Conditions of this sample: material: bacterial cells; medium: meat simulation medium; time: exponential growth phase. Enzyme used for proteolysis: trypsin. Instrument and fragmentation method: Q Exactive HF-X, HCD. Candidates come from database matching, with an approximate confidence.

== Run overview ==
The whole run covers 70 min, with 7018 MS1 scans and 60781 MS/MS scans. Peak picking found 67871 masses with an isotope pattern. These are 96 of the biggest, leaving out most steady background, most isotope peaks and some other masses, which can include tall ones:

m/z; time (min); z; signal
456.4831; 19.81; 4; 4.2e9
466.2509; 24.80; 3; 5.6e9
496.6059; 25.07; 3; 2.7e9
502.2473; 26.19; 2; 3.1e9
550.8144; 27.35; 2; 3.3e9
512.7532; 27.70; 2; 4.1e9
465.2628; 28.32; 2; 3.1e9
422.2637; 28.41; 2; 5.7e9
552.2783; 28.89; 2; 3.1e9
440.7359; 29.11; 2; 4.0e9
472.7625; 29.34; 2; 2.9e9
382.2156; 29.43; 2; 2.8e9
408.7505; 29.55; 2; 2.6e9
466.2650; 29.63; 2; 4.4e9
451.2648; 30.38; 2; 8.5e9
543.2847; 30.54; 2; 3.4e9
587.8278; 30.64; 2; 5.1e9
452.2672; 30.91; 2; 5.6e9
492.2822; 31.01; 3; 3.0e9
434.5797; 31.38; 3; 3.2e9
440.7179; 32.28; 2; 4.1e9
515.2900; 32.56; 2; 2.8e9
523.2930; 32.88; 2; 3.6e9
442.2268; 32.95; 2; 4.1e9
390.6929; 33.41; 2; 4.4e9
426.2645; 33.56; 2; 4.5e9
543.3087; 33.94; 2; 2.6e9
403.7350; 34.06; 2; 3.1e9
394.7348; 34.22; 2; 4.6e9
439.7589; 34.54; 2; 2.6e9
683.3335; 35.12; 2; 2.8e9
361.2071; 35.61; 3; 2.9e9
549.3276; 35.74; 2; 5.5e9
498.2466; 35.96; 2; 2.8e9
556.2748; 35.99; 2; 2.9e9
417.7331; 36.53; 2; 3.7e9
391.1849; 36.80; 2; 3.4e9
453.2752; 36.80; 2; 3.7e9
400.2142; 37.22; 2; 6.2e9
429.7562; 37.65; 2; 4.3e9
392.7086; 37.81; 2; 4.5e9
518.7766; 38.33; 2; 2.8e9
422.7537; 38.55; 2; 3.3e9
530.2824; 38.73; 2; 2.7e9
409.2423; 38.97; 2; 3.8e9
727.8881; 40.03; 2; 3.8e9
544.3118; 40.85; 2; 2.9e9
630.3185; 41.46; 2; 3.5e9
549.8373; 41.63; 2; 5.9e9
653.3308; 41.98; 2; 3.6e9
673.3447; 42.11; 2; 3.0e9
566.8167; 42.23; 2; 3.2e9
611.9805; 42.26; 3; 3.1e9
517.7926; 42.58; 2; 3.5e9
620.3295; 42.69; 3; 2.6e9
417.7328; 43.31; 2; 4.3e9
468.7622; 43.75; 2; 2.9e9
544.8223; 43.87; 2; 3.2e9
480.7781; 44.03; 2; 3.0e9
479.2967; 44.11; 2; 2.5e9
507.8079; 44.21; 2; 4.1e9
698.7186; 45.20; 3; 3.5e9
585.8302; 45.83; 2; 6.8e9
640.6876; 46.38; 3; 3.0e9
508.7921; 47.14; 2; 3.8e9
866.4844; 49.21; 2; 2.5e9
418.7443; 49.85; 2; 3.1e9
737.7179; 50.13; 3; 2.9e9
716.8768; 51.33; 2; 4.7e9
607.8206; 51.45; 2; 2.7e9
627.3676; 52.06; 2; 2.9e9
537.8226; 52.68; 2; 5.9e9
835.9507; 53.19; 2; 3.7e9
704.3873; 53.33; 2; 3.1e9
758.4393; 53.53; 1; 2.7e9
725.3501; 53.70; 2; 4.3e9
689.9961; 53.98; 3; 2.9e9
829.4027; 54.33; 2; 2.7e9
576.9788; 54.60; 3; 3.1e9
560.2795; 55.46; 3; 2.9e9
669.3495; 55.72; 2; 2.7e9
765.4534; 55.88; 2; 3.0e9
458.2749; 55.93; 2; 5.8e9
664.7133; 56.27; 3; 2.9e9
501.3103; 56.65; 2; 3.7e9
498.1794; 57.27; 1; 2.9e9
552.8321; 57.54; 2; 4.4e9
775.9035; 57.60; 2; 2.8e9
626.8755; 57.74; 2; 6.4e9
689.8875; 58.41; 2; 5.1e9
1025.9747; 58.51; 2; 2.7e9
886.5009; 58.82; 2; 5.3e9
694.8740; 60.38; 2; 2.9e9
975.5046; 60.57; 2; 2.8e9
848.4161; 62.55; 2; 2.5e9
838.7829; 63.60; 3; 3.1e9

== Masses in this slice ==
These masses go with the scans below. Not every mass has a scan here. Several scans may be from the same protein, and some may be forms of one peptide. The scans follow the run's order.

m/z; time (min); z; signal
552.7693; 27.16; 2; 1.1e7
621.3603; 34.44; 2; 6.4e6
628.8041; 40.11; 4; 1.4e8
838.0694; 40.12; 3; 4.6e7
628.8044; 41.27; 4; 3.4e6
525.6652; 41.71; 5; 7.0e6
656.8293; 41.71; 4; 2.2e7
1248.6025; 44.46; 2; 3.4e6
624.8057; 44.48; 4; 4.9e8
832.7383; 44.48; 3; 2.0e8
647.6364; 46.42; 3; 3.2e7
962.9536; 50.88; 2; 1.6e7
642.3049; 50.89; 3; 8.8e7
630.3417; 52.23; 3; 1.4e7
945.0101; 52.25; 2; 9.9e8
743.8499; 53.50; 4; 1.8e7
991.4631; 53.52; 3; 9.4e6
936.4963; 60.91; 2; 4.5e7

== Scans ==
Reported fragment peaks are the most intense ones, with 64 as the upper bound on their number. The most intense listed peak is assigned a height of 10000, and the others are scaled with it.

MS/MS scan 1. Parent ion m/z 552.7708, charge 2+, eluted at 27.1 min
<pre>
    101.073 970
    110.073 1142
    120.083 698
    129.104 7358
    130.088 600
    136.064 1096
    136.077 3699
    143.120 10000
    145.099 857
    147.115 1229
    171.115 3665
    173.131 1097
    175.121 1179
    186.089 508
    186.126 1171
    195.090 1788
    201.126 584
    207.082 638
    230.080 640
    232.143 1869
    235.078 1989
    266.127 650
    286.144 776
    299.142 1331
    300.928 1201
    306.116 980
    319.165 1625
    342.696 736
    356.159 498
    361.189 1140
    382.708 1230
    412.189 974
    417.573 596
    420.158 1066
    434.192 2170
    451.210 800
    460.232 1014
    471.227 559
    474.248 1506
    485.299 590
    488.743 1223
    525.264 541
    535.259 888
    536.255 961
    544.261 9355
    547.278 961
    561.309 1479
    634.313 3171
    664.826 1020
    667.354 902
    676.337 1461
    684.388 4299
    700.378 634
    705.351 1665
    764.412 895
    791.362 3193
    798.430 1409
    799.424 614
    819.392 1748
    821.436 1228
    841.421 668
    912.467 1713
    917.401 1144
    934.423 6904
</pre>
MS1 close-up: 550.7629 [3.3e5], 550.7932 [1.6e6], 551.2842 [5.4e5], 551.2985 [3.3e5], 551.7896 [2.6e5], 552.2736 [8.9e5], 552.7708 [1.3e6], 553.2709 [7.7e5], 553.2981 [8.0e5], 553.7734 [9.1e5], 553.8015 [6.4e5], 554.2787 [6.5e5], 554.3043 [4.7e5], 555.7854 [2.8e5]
Suggested sequence: AVDNASIDGDK
Certainty: secure
Peak annotations:
129.10 y1-H2O
130.09 y1-NH3
143.12 a2
147.12 y1
171.12 b2
286.14 b3
319.17 y3
434.19 y4
471.23 b5
544.26 prec-NH3^2
547.28 y5
634.31 y6
705.35 y7
819.39 y8
917.40 y9-NH3
934.42 y9
Probably co-isolated: M[+15.9949]SANPIANGGR (2+, m/z 552.27): y1 175.12, y2 232.14, b2 235.08, b3 306.12, b4 420.16, y5 474.25, y7 684.39, y8 798.43

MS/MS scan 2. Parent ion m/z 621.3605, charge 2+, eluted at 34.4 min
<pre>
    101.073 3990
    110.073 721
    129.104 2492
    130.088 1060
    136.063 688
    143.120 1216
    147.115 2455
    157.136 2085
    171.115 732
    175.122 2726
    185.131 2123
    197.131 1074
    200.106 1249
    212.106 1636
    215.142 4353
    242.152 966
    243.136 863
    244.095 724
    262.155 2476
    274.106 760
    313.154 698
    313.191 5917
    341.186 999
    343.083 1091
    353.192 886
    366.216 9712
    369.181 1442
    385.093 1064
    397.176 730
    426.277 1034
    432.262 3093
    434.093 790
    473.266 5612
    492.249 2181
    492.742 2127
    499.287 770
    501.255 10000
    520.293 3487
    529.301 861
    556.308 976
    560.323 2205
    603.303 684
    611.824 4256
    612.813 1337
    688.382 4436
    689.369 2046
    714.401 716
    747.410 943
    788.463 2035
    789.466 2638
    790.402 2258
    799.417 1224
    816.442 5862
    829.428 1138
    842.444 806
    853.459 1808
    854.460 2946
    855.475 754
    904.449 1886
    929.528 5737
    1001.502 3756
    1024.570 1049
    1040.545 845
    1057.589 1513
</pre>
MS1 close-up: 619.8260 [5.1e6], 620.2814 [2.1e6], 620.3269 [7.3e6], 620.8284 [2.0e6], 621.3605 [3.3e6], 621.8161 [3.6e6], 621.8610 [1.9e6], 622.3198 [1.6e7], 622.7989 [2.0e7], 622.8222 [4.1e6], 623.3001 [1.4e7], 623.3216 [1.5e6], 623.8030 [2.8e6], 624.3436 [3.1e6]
Suggested sequence: LAQLQQQGISR
Certainty: secure
Peak annotations:
101.07 Imm-Q
157.14 a2
175.12 y1
185.13 b2
262.16 y2
313.19 b3
426.28 b4
432.26 y4
520.29 y9-H2O^2
529.30 y9^2
556.31 y10-NH3^2
560.32 y5
688.38 y6
799.42 y7-NH3
816.44 y7
929.53 y8
1057.59 y9

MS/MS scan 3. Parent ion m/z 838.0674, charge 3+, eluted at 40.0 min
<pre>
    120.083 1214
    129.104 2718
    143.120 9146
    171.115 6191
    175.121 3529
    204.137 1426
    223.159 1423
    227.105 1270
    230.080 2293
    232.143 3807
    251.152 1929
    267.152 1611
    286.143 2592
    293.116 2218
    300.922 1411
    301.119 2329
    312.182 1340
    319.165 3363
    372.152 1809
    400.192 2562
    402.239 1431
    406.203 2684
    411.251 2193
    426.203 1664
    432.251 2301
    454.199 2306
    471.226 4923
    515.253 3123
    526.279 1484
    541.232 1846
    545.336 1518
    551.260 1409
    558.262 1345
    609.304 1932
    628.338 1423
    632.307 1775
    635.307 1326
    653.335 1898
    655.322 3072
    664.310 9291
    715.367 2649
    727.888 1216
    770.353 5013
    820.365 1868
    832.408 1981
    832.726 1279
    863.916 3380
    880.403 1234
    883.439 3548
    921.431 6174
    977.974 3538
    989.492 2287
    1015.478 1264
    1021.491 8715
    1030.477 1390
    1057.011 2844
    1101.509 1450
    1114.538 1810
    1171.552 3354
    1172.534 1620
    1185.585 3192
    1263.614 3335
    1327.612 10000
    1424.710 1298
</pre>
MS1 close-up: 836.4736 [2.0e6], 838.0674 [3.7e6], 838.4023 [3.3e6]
Relative to scan 1, this peptide measures about 1407.65 Da heavier. Shared peaks include scan 1's b2, b3 and b5.
Suggested sequence: AVDNASIDGDKVPEAM[+15.9949]IDEDVHR
Certainty: secure
Peak annotations:
143.12 a2
171.12 b2
175.12 y1
227.11 int. PE
230.08 int. DN
286.14 b3
301.12 int. DNA
312.18 y2
400.19 b4
411.25 y3
454.20 b5-NH3
471.23 b5
526.28 y4
541.23 b6-NH3
551.26 y9^2
558.26 b6
632.31 y11-CH4SO^2
653.34 b7-H2O
655.32 y5
664.31 y11^2
770.35 y6
863.92 y15^2
883.44 y7
921.43 y16^2
977.97 y17^2
989.49 y18-CH4SO^2
1021.49 y18^2
1030.48 y8
1057.01 y19^2
1101.51 y9
1171.55 y21^2
1185.59 b12
1263.61 y11-CH4SO
1327.61 y11

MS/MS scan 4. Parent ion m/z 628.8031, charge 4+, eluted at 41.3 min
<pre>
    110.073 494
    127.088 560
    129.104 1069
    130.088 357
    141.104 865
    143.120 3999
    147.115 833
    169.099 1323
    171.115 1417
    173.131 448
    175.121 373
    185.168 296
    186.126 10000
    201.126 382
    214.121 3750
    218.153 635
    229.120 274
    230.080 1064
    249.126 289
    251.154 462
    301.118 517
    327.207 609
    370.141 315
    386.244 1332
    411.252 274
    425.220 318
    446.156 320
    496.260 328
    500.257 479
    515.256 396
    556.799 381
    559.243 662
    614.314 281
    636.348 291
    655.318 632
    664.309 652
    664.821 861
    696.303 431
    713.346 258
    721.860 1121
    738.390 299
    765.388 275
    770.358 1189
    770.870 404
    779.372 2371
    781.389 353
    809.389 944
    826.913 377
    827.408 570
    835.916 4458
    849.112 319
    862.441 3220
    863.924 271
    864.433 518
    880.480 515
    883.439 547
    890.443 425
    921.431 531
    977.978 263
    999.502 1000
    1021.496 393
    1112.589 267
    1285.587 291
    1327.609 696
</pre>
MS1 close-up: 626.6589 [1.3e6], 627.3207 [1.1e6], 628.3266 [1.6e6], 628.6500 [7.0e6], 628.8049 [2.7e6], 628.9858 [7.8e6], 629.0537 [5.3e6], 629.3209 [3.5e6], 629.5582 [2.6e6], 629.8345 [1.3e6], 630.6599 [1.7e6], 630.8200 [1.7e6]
Same neutral mass as scan 3, in a different charge state. The peaks in common include that scan's y6, y7, y11, y11^2, y15^2, y16^2, y17^2 and y18^2.
Suggested sequence: AVDNASIDGDKVPEAM[+15.9949]IDEDVHR
Certainty: probable
Peak annotations:
110.07 Imm-H
143.12 a2
171.12 b2
175.12 y1
411.25 y3
655.32 y5
664.31 y11^2
770.36 y6
863.92 y15^2
864.43 y15^2 M+1
883.44 y7
921.43 y16^2
977.98 y17^2
1021.50 y18^2
1327.61 y11
Probably co-isolated: NVLDNTDIHPESYPAAK (3+, m/z 628.65): y1 147.12, b2 214.12, y2 218.15, b3 327.21, y4 386.24, y6 636.35, y7 765.39, y8 862.44, y9 999.50, y10 1112.59

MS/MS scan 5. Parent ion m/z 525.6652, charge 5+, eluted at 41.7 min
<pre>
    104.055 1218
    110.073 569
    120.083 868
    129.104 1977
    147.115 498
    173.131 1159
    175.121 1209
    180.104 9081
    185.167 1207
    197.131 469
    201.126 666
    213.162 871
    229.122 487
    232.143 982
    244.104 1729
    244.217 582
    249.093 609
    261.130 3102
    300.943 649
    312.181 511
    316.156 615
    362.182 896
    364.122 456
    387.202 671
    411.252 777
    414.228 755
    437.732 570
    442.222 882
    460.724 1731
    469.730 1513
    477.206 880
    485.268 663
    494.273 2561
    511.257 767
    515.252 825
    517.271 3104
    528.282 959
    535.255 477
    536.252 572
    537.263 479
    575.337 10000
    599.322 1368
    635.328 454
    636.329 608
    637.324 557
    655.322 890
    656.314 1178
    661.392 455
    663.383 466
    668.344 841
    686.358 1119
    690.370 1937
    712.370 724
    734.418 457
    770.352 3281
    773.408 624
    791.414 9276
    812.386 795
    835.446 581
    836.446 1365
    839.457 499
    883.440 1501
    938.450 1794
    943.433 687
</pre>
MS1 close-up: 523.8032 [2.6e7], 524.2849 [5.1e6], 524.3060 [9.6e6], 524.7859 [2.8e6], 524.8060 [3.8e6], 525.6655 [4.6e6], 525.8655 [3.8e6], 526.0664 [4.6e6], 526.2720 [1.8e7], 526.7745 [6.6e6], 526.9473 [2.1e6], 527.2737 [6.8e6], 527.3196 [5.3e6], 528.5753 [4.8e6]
Relative to scan 4, the neutral mass is about 112.11 Da heavier. Recurring here: scan 4's y1, y3, y5, y6 and y7.
Suggested sequence: KAVDNASIDGDKVPEAMIDEDVHR
Certainty: probable
Peak annotations:
104.06 Imm-M
110.07 Imm-H
175.12 y1
312.18 y2
411.25 y3
442.22 y7^2
511.26 b5-NH3
528.28 b5
535.26 b11-NH3^2
599.32 b6
655.32 y5
656.31 y11^2
668.34 b7-H2O
686.36 b7
770.35 y6
883.44 y7
Probably co-isolated: IM[+15.9949]TDPFVGR (2+, m/z 526.27): y2 232.14, b2 261.13, b4 477.21, y5 575.34, y6 690.37, y7 791.41, y8 938.45

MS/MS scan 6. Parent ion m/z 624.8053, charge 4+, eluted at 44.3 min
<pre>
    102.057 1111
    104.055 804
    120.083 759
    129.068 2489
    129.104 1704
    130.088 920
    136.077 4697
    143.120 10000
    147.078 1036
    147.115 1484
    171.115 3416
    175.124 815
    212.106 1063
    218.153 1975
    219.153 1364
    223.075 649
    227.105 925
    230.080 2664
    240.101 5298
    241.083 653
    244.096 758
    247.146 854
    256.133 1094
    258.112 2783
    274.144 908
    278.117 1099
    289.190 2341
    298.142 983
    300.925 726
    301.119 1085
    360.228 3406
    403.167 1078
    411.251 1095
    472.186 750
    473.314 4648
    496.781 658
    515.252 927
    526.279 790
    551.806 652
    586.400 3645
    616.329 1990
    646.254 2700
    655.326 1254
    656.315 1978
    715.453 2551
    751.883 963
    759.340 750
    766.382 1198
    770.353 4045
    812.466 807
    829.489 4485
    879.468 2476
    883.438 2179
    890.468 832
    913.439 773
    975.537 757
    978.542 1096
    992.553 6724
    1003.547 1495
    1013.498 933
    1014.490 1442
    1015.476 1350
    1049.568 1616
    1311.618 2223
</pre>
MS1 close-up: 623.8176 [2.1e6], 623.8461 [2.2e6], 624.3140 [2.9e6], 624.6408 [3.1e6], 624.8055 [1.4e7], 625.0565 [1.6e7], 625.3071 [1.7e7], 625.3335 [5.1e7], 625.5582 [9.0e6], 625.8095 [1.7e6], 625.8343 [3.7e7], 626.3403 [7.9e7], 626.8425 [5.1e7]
Against scan 3, the neutral mass is about 15.99 Da lighter. The peaks in common include scan 3's b2, y1, y3, y4, y5, y6 and y7. Moved by the same mass, divided by the ion's charge: that scan's y8 to 1014.49, y11 to 1311.62, y11^2 to 656.32, y16^2 to 913.44, y18^2 to 1013.50.
Suggested sequence: AVDNASIDGDKVPEAMIDEDVHR
Certainty: probable
Peak annotations:
102.06 Imm-E
104.06 Imm-M
143.12 a2
171.12 b2
175.12 y1
298.14 int. PEA
301.12 int. DNA
411.25 y3
526.28 y4
655.33 y5
656.32 y11^2
770.35 y6
883.44 y7
913.44 y16^2
1013.50 y18^2
1014.49 y8
1311.62 y11
Probably co-isolated: EQYNEILAAAK (2+, m/z 625.33): y1 147.12, y2 218.15, b2 258.11, y3 289.19, y4 360.23, y5 473.31, y6 586.40, y8 829.49, y9 992.55

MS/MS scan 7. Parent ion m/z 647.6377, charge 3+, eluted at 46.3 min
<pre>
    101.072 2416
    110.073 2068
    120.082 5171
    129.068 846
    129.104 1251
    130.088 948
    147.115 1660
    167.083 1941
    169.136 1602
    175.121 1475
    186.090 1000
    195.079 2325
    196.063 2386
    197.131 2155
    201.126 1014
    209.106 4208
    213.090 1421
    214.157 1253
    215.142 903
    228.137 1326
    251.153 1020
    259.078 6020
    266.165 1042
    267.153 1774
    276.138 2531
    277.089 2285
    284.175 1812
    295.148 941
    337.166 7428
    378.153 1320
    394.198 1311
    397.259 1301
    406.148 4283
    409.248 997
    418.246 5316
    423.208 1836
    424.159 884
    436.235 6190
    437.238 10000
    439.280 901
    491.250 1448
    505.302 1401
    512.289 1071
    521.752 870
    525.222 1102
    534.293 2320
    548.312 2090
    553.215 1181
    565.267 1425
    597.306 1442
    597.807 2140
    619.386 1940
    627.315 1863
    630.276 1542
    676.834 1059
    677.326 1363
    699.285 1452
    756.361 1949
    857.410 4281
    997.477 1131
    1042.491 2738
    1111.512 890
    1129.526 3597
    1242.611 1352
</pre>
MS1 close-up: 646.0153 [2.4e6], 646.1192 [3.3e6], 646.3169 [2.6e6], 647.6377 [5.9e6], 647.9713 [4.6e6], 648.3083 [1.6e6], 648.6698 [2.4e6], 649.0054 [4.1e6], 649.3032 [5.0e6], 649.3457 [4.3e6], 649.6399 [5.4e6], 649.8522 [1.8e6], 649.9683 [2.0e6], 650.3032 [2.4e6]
Suggested sequence: EM[+15.9949]FFQISGQTEDDLHK
Certainty: secure
Peak annotations:
101.07 Imm-Q
110.07 Imm-H
120.08 Imm-F
129.10 y1-H2O
130.09 y1-NH3
147.12 y1
213.09 b2-CH4SO
259.08 b2-H2O
266.17 y2-H2O
277.09 b2
284.18 y2
397.26 y3
406.15 b3-H2O
423.21 int. FFQ
424.16 b3
512.29 y4
521.75 y9^2
553.22 b4-H2O
565.27 y10^2
627.32 y5
676.83 y12-H2O^2
677.33 y12-NH3^2
699.29 b5
756.36 y6
857.41 y7
1042.49 y9
1111.51 y10-H2O
1129.53 y10
1242.61 y11

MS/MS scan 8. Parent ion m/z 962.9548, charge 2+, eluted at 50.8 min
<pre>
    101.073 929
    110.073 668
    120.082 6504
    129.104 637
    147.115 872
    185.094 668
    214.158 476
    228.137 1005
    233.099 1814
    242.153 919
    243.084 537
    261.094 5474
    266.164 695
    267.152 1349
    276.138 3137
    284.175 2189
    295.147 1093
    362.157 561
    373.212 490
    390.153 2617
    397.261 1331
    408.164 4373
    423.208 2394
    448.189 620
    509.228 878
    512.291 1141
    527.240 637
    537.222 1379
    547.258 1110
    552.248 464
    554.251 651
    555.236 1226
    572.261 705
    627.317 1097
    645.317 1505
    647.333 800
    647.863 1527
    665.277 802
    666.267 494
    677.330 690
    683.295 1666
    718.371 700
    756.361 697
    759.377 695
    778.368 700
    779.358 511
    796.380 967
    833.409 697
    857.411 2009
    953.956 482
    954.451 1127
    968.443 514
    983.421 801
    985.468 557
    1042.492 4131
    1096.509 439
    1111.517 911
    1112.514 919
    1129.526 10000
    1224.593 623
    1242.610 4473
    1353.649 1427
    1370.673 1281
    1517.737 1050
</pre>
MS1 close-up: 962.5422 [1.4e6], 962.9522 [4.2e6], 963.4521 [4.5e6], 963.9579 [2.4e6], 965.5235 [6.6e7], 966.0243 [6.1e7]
Relative to scan 7, this peptide measures about 16.00 Da lighter. The peaks in common include scan 7's y3, y4, y5, y6, y7, y9, y10 and y11. Shifted by that mass: that scan's b2 to 261.09, b3 to 408.16, b5 to 683.30.
Suggested sequence: EMFFQISGQTEDDLHK
Certainty: secure
Peak annotations:
101.07 Imm-Q
110.07 Imm-H
120.08 Imm-F
129.10 y1-H2O
147.12 y1
214.16 int. QI-CO
233.10 a2
242.15 int. QI
243.08 b2-H2O
261.09 b2
266.16 y2-H2O
267.15 y2-NH3
276.14 int. FQ
284.18 y2
295.15 int. FF
390.15 b3-H2O
397.26 y3
408.16 b3
423.21 int. FFQ
512.29 y4
527.24 a4
537.22 b4-H2O
554.25 int. MFFQ
555.24 b4
627.32 y5
665.28 b5-H2O
666.27 b5-NH3
677.33 y12-NH3^2
683.30 b5
756.36 y6
759.38 y13^2
778.37 b6-H2O
779.36 b6-NH3
796.38 b6
857.41 y7
953.96 prec-H2O^2
968.44 y8-NH3
985.47 y8
1042.49 y9
1111.52 y10-H2O
1112.51 y10-H2O M+1
1129.53 y10
1224.59 y11-H2O
1242.61 y11
1353.65 y12-NH3
1370.67 y12
1517.74 y13

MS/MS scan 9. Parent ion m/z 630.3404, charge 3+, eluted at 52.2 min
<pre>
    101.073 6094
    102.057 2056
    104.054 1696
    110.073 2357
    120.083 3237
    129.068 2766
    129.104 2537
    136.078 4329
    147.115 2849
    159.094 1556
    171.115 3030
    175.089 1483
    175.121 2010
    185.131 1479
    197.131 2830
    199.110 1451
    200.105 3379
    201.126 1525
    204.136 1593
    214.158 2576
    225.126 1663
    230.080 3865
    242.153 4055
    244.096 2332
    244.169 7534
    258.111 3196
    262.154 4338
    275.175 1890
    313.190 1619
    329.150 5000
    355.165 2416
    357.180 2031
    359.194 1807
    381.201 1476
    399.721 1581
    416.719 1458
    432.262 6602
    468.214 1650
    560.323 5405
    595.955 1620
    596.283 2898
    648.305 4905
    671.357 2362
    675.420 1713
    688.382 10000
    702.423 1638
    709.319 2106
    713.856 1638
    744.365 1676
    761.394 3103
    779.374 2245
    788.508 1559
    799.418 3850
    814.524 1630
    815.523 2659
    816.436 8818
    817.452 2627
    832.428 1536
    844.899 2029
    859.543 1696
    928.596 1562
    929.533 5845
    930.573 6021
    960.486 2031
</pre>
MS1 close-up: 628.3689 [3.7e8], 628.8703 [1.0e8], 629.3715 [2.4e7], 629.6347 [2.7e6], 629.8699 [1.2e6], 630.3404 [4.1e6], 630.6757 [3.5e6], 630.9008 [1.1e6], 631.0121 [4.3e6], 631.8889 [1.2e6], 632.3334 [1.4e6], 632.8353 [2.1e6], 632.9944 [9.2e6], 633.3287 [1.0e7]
Relative to scan 2, the neutral mass is about 647.29 Da heavier. The peaks in common include scan 2's y1, y2, y4, y5, y6, y7 and y8. Moved by the same mass: that scan's b2 to 832.43 (b7 here), b3 to 960.49 (b8 here).
Suggested sequence: QIDQYLAQLQQQGISR
Certainty: secure
Peak annotations:
101.07 a1
136.08 Imm-Y
171.12 int. GI
175.12 y1
185.13 int. LA
200.11 int. AQ
201.13 int. IS
214.16 a2
225.13 b2-NH3
242.15 b2
244.10 int. DQ
262.15 y2
313.19 int. LAQ
357.18 b3
399.72 y7-H2O^2
432.26 y4
468.21 b4-NH3
560.32 y5
648.31 b5
671.36 y6-NH3
688.38 y6
744.37 b6-NH3
761.39 b6
799.42 y7-NH3
816.44 y7
832.43 b7
929.53 y8
960.49 b8

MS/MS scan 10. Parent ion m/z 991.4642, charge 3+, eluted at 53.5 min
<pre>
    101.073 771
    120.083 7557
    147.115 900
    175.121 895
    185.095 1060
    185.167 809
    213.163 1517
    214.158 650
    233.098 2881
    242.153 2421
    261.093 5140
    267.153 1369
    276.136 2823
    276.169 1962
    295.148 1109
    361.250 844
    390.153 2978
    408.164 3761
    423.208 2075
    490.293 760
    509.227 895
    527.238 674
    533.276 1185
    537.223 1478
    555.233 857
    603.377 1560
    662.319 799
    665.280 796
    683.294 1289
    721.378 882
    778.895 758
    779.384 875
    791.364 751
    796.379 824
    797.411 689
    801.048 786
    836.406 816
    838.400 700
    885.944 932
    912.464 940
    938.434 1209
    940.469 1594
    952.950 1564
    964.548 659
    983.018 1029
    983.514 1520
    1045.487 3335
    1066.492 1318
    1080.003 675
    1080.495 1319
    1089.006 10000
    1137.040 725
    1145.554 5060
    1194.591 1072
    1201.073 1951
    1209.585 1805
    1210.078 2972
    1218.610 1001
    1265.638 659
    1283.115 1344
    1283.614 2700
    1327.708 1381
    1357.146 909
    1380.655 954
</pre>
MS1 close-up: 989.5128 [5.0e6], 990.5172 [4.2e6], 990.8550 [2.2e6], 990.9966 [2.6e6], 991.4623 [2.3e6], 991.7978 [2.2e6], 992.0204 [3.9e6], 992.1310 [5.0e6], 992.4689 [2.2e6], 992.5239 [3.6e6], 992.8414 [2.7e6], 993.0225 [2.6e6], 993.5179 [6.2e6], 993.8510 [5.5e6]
Compared with scan 8, the neutral mass is about 1047.48 Da heavier. Shared peaks include that scan's b2, b3, b4, b5 and b6. Shifted by that mass, divided by the ion's charge: that scan's y1 to 1194.59 (y10 here), y13^2 to 1283.12 (y22^2 here).
Suggested sequence: EMFFQISGQTEDDLHKQFEEGAETR
Certainty: secure
Peak annotations:
101.07 Imm-Q
120.08 Imm-F
175.12 y1
214.16 int. QI-CO
233.10 a2
242.15 int. QI
261.09 b2
267.15 int. FF-CO
276.14 int. FQ
276.17 y2
295.15 int. FF
390.15 b3-H2O
408.16 b3
423.21 int. FFQ
527.24 a4
533.28 y5
537.22 b4-H2O
555.23 b4
662.32 y6
665.28 b5-H2O
683.29 b5
791.36 y7
796.38 b6
938.43 y8
952.95 y16^2
1045.49 y18^2
1066.49 y9
1080.00 y19-H2O^2
1080.50 y19-NH3^2
1089.01 y19^2
1137.04 y20-NH3^2
1145.55 y20^2
1194.59 y10
1201.07 y21-NH3^2
1209.59 y21^2
1210.08 y21^2 M+1
1283.12 y22^2
1283.61 y22^2 M+1
Probably co-isolated: VLVDDNPEHFVDIETIK (2+, m/z 992.02): y1 147.12, b2 213.16, y3 361.25, y4 490.29, y5 603.38, y8 964.55, b11 1265.64, y11 1327.71, b12 1380.66

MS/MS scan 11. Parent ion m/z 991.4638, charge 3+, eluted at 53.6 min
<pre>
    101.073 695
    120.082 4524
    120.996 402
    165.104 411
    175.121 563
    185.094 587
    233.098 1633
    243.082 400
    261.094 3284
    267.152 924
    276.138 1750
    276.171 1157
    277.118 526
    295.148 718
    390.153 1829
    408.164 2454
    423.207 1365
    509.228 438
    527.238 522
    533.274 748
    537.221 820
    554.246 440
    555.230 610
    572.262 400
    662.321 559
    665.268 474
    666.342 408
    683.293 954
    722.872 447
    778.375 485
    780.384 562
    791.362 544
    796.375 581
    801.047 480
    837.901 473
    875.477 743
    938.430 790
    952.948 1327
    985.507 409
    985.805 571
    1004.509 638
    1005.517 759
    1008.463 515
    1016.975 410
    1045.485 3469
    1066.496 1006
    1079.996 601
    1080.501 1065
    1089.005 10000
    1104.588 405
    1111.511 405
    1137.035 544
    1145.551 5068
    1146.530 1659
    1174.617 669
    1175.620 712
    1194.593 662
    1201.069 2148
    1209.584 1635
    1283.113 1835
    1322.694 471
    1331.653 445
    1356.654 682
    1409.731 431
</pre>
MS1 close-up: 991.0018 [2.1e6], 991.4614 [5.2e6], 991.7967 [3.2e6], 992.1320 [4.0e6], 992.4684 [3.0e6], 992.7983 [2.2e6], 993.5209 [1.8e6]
Same precursor as scan 10 and at about the same time. The peaks in common include scan 10's y9, y10, y16^2, y18^2, y19^2, y20^2, y21^2 and y22^2.
Suggested sequence: EMFFQISGQTEDDLHKQFEEGAETR
Certainty: secure
Peak annotations:
101.07 Imm-Q
120.08 Imm-F
175.12 y1
233.10 a2
243.08 b2-H2O
261.09 b2
267.15 int. FF-CO
276.14 int. FQ
276.17 y2
295.15 int. FF
390.15 b3-H2O
408.16 b3
423.21 int. FFQ
527.24 a4
533.27 y5
537.22 b4-H2O
555.23 b4
662.32 y6
683.29 b5
722.87 y12^2
778.38 b6-H2O
780.38 y13^2
791.36 y7
796.38 b6
837.90 y14^2
938.43 y8
952.95 y16^2
1008.46 y17-NH3^2
1016.98 y17^2
1045.49 y18^2
1066.50 y9
1080.00 y19-H2O^2
1080.50 y19-NH3^2
1089.01 y19^2
1137.04 y20-NH3^2
1145.55 y20^2
1194.59 y10
1201.07 y21-NH3^2
1209.58 y21^2
1283.11 y22^2
1331.65 y11
1356.65 y23^2

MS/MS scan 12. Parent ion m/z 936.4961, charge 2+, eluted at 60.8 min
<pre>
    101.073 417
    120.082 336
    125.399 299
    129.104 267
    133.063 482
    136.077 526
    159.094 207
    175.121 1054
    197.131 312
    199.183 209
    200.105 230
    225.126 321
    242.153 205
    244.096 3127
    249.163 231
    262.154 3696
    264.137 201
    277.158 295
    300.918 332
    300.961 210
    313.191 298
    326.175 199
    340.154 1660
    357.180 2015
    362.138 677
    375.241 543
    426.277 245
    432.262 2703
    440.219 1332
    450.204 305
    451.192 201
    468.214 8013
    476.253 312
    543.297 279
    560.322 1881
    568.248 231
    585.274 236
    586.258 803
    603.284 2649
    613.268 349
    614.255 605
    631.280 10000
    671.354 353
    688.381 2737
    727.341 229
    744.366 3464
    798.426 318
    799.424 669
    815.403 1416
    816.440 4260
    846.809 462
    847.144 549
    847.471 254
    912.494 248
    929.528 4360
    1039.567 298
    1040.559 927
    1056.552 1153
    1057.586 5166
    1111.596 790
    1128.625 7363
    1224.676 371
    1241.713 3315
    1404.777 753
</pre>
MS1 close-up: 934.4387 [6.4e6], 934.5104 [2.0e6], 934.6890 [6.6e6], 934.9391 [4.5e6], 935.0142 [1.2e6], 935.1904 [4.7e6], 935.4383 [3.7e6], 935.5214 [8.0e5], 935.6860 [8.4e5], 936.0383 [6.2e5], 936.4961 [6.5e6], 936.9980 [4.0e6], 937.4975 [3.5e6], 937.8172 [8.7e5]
Relative to scan 9, this peptide measures about 17.02 Da lighter. The peaks in common include scan 9's y1, y2, y4, y5, y6, y7 and y8. Shifted by that mass: scan 9's b2 to 225.13, b3 to 340.15, b5 to 631.28, b6 to 744.37, b7 to 815.40.
Suggested sequence: [-17.0265]-QIDQYLAQLQQQGISR
Certainty: secure
Peak annotations:
101.07 Imm-Q
136.08 Imm-Y
175.12 y1
197.13 a2
200.11 int. AQ
225.13 b2
242.15 int. QL
244.10 int. DQ
249.16 int. YL-CO
262.15 y2
277.16 int. YL
313.19 int. LAQ
340.15 b3
357.18 int. IDQ
375.24 y3
426.28 int. LAQL
432.26 y4
440.22 a4
450.20 b4-H2O
451.19 b4-NH3
468.21 b4
476.25 int. QYLA
543.30 y5-NH3
560.32 y5
603.28 a5
613.27 b5-H2O
614.26 b5-NH3
631.28 b5
671.35 y6-NH3
688.38 y6
727.34 b6-NH3
744.37 b6
798.43 y7-H2O
815.40 b7
816.44 y7
912.49 y8-NH3
929.53 y8
1040.56 y9-NH3
1056.55 b9
1057.59 y9
1111.60 y10-NH3
1128.63 y10
1224.68 y11-NH3
1241.71 y11
1404.78 y12

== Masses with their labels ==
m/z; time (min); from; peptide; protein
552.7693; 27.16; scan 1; AVDNASIDGDK; tig
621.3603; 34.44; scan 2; LAQLQQQGISR; tig
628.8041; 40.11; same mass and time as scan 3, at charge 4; AVDNASIDGDKVPEAM[+15.9949]IDEDVHR; tig
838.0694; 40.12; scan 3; AVDNASIDGDKVPEAM[+15.9949]IDEDVHR; tig
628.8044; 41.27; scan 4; AVDNASIDGDKVPEAM[+15.9949]IDEDVHR; tig
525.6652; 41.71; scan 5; KAVDNASIDGDKVPEAMIDEDVHR; tig
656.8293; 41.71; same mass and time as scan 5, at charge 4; KAVDNASIDGDKVPEAMIDEDVHR; tig
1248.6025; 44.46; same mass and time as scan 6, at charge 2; AVDNASIDGDKVPEAMIDEDVHR; tig
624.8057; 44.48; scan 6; AVDNASIDGDKVPEAMIDEDVHR; tig
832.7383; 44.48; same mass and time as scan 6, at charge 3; AVDNASIDGDKVPEAMIDEDVHR; tig
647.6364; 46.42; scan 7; EM[+15.9949]FFQISGQTEDDLHK; tig
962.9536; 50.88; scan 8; EMFFQISGQTEDDLHK; tig
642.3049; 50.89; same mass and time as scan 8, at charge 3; EMFFQISGQTEDDLHK; tig
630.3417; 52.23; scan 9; QIDQYLAQLQQQGISR; tig
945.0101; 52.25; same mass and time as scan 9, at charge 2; QIDQYLAQLQQQGISR; tig
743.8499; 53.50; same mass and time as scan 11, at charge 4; EMFFQISGQTEDDLHKQFEEGAETR; tig
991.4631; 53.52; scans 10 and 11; EMFFQISGQTEDDLHKQFEEGAETR; tig
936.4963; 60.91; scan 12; [-17.0265]-QIDQYLAQLQQQGISR; tig

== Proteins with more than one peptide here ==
- Scans 1, 2, 3, 4, 5, 6, 7, 8, 9, 10, 11 and 12: 7 peptides of Trigger factor (tig, A0AB35FYB7). These scans cover residues 297-361 of its 431 residues.